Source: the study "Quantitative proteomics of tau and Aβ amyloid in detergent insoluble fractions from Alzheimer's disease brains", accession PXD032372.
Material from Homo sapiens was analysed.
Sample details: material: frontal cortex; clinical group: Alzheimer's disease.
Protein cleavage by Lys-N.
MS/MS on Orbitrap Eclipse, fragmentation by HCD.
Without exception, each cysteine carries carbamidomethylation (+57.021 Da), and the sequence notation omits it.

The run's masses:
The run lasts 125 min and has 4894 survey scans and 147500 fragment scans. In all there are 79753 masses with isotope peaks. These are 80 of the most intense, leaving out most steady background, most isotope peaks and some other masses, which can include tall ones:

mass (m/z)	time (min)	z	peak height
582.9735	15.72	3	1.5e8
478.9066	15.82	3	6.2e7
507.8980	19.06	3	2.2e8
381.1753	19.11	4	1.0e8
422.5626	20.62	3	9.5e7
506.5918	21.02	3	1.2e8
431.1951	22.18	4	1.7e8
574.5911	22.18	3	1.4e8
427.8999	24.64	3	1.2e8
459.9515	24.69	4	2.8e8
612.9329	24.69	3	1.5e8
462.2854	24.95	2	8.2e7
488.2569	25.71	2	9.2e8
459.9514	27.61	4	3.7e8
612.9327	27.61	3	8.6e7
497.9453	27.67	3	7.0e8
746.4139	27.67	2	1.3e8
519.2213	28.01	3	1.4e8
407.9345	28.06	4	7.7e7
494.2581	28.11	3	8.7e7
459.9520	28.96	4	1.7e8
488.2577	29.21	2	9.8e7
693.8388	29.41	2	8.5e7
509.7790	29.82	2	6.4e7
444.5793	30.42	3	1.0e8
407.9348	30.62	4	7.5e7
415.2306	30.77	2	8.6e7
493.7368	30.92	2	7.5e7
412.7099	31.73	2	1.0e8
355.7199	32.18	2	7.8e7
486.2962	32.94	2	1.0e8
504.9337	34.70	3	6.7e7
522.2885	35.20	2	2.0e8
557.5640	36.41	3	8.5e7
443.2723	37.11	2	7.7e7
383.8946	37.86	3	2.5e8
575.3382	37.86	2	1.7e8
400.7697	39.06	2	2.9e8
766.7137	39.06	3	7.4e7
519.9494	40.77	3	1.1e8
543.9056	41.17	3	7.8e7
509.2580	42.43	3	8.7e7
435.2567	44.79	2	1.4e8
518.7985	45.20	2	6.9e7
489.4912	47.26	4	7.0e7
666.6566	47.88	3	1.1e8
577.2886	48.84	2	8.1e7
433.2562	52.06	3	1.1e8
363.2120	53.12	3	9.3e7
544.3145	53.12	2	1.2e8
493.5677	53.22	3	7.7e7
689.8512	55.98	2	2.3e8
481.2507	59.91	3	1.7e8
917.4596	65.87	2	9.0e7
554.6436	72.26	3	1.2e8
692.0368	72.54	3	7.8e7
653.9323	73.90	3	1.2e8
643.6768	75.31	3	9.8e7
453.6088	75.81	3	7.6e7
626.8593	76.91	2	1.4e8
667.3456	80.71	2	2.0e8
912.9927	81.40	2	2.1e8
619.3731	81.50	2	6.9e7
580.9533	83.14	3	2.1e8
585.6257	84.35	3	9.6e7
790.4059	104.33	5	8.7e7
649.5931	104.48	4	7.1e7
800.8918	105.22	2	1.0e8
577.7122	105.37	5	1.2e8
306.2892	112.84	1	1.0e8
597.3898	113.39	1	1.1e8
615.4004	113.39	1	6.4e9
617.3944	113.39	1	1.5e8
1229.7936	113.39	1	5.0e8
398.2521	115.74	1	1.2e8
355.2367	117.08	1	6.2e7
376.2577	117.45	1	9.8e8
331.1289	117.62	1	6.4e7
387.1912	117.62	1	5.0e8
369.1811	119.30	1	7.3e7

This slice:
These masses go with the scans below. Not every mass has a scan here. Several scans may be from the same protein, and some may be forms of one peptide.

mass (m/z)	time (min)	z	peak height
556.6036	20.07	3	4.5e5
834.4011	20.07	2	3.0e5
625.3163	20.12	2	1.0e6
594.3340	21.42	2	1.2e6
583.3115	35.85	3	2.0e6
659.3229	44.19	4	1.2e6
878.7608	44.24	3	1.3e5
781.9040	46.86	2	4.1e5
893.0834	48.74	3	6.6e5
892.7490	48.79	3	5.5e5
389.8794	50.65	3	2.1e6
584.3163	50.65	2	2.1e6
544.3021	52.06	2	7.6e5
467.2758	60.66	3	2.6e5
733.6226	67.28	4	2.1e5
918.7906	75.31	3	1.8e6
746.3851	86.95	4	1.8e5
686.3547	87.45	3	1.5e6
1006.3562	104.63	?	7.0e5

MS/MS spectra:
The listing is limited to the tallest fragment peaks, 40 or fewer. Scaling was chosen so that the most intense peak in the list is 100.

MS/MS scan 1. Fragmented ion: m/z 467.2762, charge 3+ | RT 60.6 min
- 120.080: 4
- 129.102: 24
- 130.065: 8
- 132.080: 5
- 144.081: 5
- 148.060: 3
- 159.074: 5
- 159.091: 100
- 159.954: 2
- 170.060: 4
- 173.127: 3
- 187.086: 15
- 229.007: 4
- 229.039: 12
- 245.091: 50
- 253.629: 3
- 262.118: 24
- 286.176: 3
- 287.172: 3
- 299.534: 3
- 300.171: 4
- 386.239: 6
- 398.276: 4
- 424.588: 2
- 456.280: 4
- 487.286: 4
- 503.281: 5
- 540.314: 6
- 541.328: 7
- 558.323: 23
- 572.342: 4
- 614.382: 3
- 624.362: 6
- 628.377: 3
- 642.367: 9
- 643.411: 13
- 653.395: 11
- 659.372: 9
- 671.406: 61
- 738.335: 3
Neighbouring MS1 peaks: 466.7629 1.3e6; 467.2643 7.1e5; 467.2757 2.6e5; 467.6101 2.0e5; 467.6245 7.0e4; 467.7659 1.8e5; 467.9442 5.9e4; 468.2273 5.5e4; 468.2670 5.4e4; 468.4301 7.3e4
Matched peaks: 148.060 = y1 +E | 503.281 = y4 +KIN | 659.372 = y6 +GV | 541.328 = b5 | 624.362 = b6-H2O
Assignment: KIGLETVGVKINE, likely

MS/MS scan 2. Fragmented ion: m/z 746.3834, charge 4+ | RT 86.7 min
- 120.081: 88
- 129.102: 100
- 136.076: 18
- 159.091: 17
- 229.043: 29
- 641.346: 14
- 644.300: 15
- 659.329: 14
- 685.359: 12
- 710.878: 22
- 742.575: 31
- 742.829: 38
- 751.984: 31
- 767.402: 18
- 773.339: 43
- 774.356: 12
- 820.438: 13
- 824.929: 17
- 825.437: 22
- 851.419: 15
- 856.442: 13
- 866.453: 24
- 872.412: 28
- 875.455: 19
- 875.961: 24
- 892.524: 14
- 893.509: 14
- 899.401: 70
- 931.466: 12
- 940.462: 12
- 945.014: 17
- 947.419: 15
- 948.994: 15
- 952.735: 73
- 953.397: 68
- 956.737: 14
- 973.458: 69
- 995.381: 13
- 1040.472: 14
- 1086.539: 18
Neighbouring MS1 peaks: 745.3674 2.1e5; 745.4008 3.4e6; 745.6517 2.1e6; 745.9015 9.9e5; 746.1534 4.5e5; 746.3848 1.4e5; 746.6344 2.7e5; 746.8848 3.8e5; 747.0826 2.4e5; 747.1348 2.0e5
Matched peaks: 644.300 = y5 | 773.339 = y6 +E | 872.412 = y7 +V | 973.458 = y8 +T | 1086.539 = y9 +L | 710.878 = b13 2+ | 824.929 = b15 2+ +LD | 875.455 = b16 2+ +T | 948.994 = b17 2+ +F | 659.329 = y11-NH3 2+ | 120.081 = b2-H2O 2+ | 866.453 = b16-H2O 2+ | 825.437 = b15 2+ iso1 | 875.961 = b16 2+ iso1
Assignment: KQPLGDPERQATVLDTFLTVERPQED, very likely

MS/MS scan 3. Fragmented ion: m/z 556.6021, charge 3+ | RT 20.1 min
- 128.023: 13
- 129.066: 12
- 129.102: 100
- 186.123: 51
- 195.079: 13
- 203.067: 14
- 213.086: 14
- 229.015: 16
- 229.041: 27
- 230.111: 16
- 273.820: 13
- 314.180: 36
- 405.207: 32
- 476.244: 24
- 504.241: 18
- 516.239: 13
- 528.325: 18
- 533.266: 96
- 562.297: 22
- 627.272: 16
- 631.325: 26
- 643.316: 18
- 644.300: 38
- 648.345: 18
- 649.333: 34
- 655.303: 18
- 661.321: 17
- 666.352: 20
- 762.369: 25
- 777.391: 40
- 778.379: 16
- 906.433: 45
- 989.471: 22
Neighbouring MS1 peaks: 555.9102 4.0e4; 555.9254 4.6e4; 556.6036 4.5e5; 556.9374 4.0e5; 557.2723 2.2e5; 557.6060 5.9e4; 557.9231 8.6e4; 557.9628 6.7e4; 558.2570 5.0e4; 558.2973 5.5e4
Matched peaks: 405.207 = y4 | 476.244 = y5 +A | 533.266 = y6 +G | 661.321 = y7 +Q | 762.369 = y8 +T | 314.180 = b3 +KAN | 562.297 = b5 +FT | 649.333 = b6 +S | 777.391 = b7 +Q | 906.433 = b8 +E | 504.241 = b9 2+ +T | 203.067 = y2-NH3 | 230.111 = y5-NH3 2+ | 516.239 = y6-NH3 | 643.316 = y7-H2O | 644.300 = y7-NH3 | 631.325 = b6-H2O | 989.471 = b9-H2O | 129.066 = GA internal | 186.123 = GK internal
Assignment: KANFTSQETQGAGKNS, near certain

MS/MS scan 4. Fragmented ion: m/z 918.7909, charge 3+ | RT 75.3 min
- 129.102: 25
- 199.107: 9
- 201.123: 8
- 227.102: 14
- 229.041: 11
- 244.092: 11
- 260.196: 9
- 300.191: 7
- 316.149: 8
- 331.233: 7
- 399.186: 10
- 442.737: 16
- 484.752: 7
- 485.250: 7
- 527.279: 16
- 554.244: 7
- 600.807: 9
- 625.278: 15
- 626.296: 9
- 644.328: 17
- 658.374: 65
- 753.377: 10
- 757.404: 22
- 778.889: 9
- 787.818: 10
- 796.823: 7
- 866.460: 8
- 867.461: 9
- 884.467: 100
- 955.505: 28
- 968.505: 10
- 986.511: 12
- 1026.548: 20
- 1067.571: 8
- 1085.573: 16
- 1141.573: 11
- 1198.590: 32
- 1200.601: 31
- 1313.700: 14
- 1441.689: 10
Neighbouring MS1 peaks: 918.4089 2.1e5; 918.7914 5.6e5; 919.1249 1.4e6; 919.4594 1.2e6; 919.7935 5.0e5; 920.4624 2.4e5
Matched peaks: 260.196 = y2 +KL | 331.233 = y3 +A | 658.374 = y6 +PTE | 884.467 = y8 +PE | 442.737 = y8 2+ | 955.505 = y9 +A | 1026.548 = y10 +A | 1141.573 = y11 +D | 1198.590 = y12 +G | 1441.689 = y14 +NE | 644.328 = b6 | 757.404 = b7 +L | 986.511 = b9 +QT | 1085.573 = b10 +V | 1200.601 = b11 +D | 600.807 = b11 2+ | 1313.700 = b12 +L | 778.889 = b14 2+ +NE | 866.460 = y8-H2O | 867.461 = b8-H2O | 968.505 = b9-H2O | 484.752 = b9-H2O 2+ | 485.250 = b9-NH3 2+ | 1067.571 = b10-H2O | 199.107 = PT internal | 201.123 = TV internal | 227.102 = PE internal | 244.092 = NE internal | 316.149 = VES internal | 399.186 = PTEA internal | 527.279 = PTEAK internal | 554.244 = PEPTE internal | 625.278 = PEPTEA internal
Assignment: KEVESALQTVDLNEGDAAPEPTEAKL, near certain

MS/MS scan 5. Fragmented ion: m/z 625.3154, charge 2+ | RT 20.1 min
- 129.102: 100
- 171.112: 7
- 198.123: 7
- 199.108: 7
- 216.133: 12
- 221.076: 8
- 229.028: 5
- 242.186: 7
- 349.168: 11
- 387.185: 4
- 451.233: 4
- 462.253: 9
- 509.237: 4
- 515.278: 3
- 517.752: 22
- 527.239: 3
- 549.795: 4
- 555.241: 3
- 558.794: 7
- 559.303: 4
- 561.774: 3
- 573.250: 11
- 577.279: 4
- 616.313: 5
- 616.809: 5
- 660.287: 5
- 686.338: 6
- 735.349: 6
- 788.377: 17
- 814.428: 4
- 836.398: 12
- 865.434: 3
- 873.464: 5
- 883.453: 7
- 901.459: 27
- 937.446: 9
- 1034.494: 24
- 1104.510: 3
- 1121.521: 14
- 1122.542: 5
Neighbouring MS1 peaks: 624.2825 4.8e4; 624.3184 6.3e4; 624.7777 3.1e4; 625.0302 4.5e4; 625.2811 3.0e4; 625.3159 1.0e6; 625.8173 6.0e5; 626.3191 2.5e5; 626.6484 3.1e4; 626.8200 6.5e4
Matched peaks: 221.076 = y2 +SD | 349.168 = y3 +K | 462.253 = y4 +L | 577.279 = y5 +D | 735.349 = y7 +SA | 836.398 = y8 +T | 937.446 = y9 +T | 1034.494 = y10 +P | 517.752 = y10 2+ | 1121.521 = y11 +S | 216.133 = b2 +KS | 515.278 = b5 +PTT | 788.377 = b8 +SAD | 901.459 = b9 +L | 451.233 = b9 2+ | 558.794 = b11 2+ +KS | 509.237 = y10-NH3 2+ | 1104.510 = y11-NH3 | 198.123 = b2-H2O | 199.108 = b2-NH3 | 883.453 = b9-H2O | 549.795 = b11-H2O 2+ | 873.464 = a9 | 616.313 = parent-H2O 2+ | 616.809 = parent-NH3 2+ | 242.186 = LK internal | 387.185 = SPTT internal | 573.250 = PTTSAD internal
Assignment: KSPTTSADLKSD, near certain

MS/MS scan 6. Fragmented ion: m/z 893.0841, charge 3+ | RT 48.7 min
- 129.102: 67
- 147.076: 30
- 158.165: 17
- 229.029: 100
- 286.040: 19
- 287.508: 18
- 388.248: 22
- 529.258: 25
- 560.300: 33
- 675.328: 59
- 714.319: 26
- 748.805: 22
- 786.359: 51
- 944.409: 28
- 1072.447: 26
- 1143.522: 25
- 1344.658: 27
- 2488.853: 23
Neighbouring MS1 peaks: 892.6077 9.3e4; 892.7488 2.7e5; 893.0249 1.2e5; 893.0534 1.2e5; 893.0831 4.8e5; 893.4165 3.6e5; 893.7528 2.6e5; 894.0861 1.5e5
Matched peaks: 147.076 = y1 +Q | 388.248 = y3 +KL | 560.300 = y5 +GD | 675.328 = y6 +N[+0.9840] | 714.319 = b6 | 944.409 = b8 +TE | 786.359 = y7-NH3
Assignment: KEPAQCTEQATVDTNSLQN[+0.9840]GDKLQ via the M+1 peak, very likely

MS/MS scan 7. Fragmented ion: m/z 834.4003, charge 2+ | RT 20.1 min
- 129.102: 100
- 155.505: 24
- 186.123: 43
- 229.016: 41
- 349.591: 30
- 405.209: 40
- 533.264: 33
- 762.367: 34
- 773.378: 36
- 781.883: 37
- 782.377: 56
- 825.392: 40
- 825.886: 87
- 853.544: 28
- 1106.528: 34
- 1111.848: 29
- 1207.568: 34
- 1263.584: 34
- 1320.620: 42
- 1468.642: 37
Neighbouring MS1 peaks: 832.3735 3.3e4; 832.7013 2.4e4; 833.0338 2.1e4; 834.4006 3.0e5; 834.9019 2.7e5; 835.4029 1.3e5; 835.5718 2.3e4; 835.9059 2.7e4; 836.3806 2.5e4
The same neutral mass as scan 3, at another charge and at about the same time. Recurring here: that scan's y4, y6 and y8.
Matched peaks: 405.209 = y4 | 533.264 = y6 +GA | 762.367 = y8 +TQ | 1106.528 = y11 +SQE | 1207.568 = y12 +T | 1468.642 = y14 +NF | 1263.584 = b12 | 1320.620 = b13 +G | 781.883 = b15 2+ +KN | 773.378 = b15-NH3 2+ | 825.392 = parent-H2O 2+ | 825.886 = parent-NH3 2+ | 186.123 = GK internal
Assignment: KANFTSQETQGAGKNS, near certain

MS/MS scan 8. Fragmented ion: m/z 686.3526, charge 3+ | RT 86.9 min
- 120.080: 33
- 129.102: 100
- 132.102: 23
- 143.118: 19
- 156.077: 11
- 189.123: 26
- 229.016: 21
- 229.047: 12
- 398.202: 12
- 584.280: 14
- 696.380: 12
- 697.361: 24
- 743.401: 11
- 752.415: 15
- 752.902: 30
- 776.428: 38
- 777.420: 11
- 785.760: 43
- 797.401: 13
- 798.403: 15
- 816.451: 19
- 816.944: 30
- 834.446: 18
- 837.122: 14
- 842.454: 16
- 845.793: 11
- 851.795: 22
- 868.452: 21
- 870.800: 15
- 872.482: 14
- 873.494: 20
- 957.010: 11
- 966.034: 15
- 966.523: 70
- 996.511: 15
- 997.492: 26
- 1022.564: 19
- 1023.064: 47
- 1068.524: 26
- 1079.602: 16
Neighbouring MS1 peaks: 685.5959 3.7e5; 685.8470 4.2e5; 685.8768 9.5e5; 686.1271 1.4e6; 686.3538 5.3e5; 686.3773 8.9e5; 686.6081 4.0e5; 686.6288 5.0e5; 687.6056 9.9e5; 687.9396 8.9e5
Matched peaks: no assignments
Assignment: unknown

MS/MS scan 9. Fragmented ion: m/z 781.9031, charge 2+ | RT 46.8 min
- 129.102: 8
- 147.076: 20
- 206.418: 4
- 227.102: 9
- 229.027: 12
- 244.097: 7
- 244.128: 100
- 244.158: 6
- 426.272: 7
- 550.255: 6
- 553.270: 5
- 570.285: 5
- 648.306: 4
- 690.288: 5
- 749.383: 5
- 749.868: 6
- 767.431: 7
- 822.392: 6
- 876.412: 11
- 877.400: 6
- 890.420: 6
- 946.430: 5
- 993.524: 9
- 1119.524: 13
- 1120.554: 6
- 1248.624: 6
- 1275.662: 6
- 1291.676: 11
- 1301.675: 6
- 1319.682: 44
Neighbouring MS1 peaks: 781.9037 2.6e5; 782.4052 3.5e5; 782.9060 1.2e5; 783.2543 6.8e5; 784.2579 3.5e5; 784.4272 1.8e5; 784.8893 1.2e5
Matched peaks: 147.076 = y1 +Q | 244.128 = y2 +P | 570.285 = y6 | 1119.524 = y11 | 767.431 = b7 | 993.524 = b9 +PE | 1248.624 = b12 +PTG | 1319.682 = b13 +A | 227.102 = y2-NH3 | 426.272 = b4-H2O | 1301.675 = b13-H2O | 1291.676 = a13
Assignment: KTITPPEPEPTGAPQ, very likely

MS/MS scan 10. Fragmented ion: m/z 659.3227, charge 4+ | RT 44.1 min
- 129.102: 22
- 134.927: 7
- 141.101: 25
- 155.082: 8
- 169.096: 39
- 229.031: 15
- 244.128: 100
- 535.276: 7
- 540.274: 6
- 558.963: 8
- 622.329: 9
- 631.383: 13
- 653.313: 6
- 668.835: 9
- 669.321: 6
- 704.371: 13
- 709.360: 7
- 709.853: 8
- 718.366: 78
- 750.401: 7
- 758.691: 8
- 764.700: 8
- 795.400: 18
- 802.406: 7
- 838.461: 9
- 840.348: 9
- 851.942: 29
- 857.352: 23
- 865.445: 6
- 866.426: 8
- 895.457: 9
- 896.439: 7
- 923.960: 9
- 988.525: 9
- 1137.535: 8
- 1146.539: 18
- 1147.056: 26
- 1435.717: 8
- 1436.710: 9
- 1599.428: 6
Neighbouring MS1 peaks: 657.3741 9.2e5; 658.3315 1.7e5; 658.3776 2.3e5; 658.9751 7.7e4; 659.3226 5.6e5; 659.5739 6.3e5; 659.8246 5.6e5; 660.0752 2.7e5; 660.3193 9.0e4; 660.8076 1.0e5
Matched peaks: 244.128 = y3 +PAG | 750.401 = b6 | 668.835 = b11 2+ | 1435.717 = b12 +V | 718.366 = b12 2+ | 795.400 = b14 2+ +PG | 851.942 = b15 2+ +L | 895.457 = b16 2+ +S | 923.960 = b17 2+ +G | 1146.539 = b21 2+ | 764.700 = b21 3+ | 709.360 = b12-H2O 2+ | 709.853 = b12-NH3 2+ | 1137.535 = b21-H2O 2+ | 141.101 = PA-CO internal | 155.082 = PG internal | 169.096 = PA internal | 540.274 = PGLSGQ internal | 1436.710 = b12 iso1
Assignment: KRAEHQDKVDEVPGLSGQSDDVPAG, very likely

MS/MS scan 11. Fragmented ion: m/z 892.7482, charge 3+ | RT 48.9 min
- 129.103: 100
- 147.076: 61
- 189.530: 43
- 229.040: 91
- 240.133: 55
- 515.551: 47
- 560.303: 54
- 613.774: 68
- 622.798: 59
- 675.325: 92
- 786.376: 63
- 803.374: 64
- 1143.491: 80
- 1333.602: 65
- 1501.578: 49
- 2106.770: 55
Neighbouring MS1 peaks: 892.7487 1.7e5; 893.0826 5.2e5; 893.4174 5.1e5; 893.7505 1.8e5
Matched peaks: 147.076 = y1 +Q | 560.303 = y5 | 675.325 = y6 +N[+0.9840] | 803.374 = y7 +Q | 1333.602 = y12 | 1143.491 = b10 | 786.376 = y7-NH3 | 240.133 = b2-H2O | 613.774 = b11-H2O 2+
Assignment: KEPAQCTEQATVDTNSLQN[+0.9840]GDKLQ, very likely

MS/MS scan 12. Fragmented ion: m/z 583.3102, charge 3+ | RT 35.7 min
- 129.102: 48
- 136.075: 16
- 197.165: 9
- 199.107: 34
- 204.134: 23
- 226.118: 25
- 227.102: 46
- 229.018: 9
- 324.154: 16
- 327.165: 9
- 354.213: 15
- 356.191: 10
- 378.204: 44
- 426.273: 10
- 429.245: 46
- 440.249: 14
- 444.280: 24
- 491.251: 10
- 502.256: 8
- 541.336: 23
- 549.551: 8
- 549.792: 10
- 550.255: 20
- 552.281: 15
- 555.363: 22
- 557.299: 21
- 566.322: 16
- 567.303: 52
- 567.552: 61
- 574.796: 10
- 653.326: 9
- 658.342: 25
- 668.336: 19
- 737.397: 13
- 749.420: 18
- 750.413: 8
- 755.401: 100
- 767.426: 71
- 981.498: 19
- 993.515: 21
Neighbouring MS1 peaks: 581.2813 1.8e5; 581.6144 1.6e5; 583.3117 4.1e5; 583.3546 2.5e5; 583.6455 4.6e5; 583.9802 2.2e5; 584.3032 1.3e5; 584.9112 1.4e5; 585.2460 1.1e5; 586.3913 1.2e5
Against scan 9, this peptide measures about 185.12 Da heavier. Recurring here: scan 9's b7 and b9. Moved by the same mass: that scan's y2 to 429.245 (y4 here), y6 to 755.401 (y8 here).
Matched peaks: 204.134 = y2 +KG | 429.245 = y4 +PQ | 557.299 = y6 +GA | 658.342 = y7 +T | 755.401 = y8 +P | 378.204 = y8 2+ | 981.498 = y10 +PE | 491.251 = y10 2+ | 444.280 = b4 | 541.336 = b5 +P | 767.426 = b7 +PE | 993.515 = b9 +PE | 737.397 = y8-H2O | 426.273 = b4-H2O | 749.420 = b7-H2O | 199.107 = TP internal | 226.118 = PQ internal | 227.102 = PE internal | 324.154 = PPE internal | 327.165 = PTGA internal | 354.213 = PQK internal
Assignment: KTITPPEPEPTGAPQKG, near certain

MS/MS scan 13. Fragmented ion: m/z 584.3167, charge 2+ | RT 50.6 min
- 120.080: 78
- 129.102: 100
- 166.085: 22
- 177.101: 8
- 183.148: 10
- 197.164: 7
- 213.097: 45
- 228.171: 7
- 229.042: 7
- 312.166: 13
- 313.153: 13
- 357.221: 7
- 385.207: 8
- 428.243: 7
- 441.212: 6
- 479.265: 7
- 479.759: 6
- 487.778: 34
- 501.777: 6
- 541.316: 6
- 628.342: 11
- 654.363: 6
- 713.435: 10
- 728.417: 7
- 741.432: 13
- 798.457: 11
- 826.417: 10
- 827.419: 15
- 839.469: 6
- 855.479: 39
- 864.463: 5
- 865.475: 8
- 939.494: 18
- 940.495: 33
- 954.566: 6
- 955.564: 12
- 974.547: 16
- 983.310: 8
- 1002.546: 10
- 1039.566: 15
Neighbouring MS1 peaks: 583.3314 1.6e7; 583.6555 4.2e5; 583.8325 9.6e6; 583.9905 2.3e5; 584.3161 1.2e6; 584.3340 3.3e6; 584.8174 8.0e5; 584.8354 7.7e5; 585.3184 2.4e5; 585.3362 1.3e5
Matched peaks: 166.085 = y1 +F | 313.153 = y2 +F | 541.316 = b4 | 628.342 = b5 +S | 741.432 = b6 +L | 798.457 = b7 +G | 855.479 = b8 +G | 428.243 = b8 2+ | 1002.546 = b9 +F | 501.777 = b9 2+ | 713.435 = a6 | 974.547 = a9 | 120.080 = imm F
Assignment: KRQQSLGGFF, near certain

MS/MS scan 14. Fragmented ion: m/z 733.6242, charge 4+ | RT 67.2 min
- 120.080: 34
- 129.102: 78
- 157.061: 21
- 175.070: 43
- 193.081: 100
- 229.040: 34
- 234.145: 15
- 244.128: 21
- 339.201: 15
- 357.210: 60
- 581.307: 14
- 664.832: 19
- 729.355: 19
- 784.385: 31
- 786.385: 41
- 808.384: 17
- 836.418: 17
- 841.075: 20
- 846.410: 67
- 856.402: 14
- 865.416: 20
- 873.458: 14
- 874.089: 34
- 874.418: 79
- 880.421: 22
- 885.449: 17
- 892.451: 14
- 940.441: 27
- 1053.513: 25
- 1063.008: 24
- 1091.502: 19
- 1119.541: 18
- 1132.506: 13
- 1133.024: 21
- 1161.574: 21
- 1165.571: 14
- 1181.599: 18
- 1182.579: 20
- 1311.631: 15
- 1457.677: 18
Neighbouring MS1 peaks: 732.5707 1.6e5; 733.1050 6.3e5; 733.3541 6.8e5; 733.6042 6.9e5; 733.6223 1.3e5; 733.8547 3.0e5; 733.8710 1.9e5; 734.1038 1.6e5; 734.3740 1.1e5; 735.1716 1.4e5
Matched peaks: 234.145 = y2 +KS | 1161.574 = y10 | 873.458 = b8 | 664.832 = b13 2+ | 1457.677 = b14 +E | 729.355 = b14 2+ | 786.385 = b15 2+ +N | 885.449 = b17 2+ +VV | 1181.599 = b12-H2O | 1182.579 = b12-NH3 | 1311.631 = b13-NH3
Assignment: KSVKEDSVPTGAEENVVCESPVEIIKS via the M+1 peak, toss-up

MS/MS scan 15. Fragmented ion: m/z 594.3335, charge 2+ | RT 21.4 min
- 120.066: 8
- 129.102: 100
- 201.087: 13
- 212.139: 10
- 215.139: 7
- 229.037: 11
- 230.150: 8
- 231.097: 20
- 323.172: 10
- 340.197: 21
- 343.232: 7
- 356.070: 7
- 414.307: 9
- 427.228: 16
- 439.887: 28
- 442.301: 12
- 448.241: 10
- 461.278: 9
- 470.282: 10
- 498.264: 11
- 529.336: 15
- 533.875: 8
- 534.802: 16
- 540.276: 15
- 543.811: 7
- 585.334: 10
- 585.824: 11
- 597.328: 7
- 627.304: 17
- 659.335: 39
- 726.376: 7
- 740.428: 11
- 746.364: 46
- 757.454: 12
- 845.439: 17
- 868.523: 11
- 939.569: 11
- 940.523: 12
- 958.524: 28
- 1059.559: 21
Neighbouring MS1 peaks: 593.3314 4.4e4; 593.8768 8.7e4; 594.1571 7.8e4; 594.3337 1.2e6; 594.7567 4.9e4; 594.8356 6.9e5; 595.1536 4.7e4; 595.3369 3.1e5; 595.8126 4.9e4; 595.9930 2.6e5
Matched peaks: 120.066 = y1 +T | 448.241 = y4 +KAE | 659.335 = y6 +PN | 746.364 = y7 +S | 845.439 = y8 +V | 958.524 = y9 +L | 1059.559 = y10 +T | 230.150 = b2 +KT | 343.232 = b3 +L | 442.301 = b4 +V | 529.336 = b5 +S | 740.428 = b7 +PN | 868.523 = b8 +K | 939.569 = b9 +A | 470.282 = b9 2+ | 534.802 = b10 2+ +E | 231.097 = y2-H2O | 940.523 = y9-H2O | 212.139 = b2-H2O | 461.278 = b9-H2O 2+ | 414.307 = a4 | 585.334 = parent-H2O 2+ | 585.824 = parent-NH3 2+ | 201.087 = AE internal | 215.139 = TL internal | 340.197 = PNK internal | 427.228 = SPNK internal | 540.276 = PNKAE internal
Assignment: KTLVSPNKAET, near certain

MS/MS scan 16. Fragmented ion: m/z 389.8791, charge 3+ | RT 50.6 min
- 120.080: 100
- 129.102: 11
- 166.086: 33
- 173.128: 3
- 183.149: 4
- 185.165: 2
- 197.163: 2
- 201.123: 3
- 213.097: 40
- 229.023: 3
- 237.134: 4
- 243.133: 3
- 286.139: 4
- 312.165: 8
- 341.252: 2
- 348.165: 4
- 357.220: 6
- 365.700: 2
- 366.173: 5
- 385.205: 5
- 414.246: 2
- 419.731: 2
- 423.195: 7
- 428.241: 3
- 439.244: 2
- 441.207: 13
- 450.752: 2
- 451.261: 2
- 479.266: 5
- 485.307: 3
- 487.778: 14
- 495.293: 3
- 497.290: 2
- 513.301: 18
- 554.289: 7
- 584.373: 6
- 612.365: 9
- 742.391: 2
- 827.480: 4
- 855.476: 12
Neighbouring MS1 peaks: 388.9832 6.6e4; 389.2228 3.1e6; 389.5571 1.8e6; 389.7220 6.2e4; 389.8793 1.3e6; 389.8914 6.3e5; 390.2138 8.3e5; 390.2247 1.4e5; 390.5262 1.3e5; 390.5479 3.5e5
Same neutral mass as scan 13, at another charge and at about the same time. The peaks in common include that scan's b8, b8 2+ and y1.
Matched peaks: 166.086 = y1 +F | 855.476 = b8 | 428.241 = b8 2+ | 419.731 = b8-NH3 2+ | 827.480 = a8 | 173.128 = SL-CO internal | 201.123 = SL internal | 120.080 = imm F
Assignment: KRQQSLGGFF, toss-up
Probable second peptide in the scan: KVLGDVIEVHG/3 at m/z 389.22, with 213.097 = y2 | 312.165 = y3 | 341.252 = b3 | 441.207 = y4 | 513.301 = b5 | 554.289 = y5

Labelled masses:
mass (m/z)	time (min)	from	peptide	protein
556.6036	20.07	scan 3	KANFTSQETQGAGKNS	BCAS1
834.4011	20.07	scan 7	KANFTSQETQGAGKNS	BCAS1
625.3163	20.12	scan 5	KSPTTSADLKSD	BCAS1
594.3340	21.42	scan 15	KTLVSPNKAET	BCAS1
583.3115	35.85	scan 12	KTITPPEPEPTGAPQKG	BCAS1
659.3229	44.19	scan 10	KRAEHQDKVDEVPGLSGQSDDVPAG	BCAS1
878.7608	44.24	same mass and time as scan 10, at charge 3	KRAEHQDKVDEVPGLSGQSDDVPAG	BCAS1
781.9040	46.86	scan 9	KTITPPEPEPTGAPQ	BCAS1
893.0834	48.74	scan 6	KEPAQCTEQATVDTNSLQN[+0.9840]GDKLQ via the M+1 peak	BCAS1
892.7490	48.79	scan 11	KEPAQCTEQATVDTNSLQN[+0.9840]GDKLQ	BCAS1
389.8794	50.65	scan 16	KRQQSLGGFF (uncertain)	BCAS1, if the peptide is right
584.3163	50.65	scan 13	KRQQSLGGFF	BCAS1
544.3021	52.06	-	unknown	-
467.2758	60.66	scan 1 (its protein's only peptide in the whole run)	KIGLETVGVKINE (uncertain)	TXNRD1, if the peptide is right (rests on one peptide)
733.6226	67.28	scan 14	KSVKEDSVPTGAEENVVCESPVEIIKS via the M+1 peak (uncertain)	BCAS1, if the peptide is right
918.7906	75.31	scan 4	KEVESALQTVDLNEGDAAPEPTEAKL	BCAS1
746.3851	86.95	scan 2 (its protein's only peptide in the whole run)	KQPLGDPERQATVLDTFLTVERPQED	DBNDD1 (rests on one peptide)
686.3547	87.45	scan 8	unknown	-
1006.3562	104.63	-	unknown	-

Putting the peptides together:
- Scans 3, 4, 5, 6, 7, 9, 10, 11, 12, 13 and 15: 9 peptides of Breast carcinoma-amplified sequence 1 (BCAS1, O75363). These scans cover residues 216-240, 292-302, 313-340, 407-432, 479-495, 520-543 and 548-557 of its 584 residues. Scans 14 and 16 may belong here too.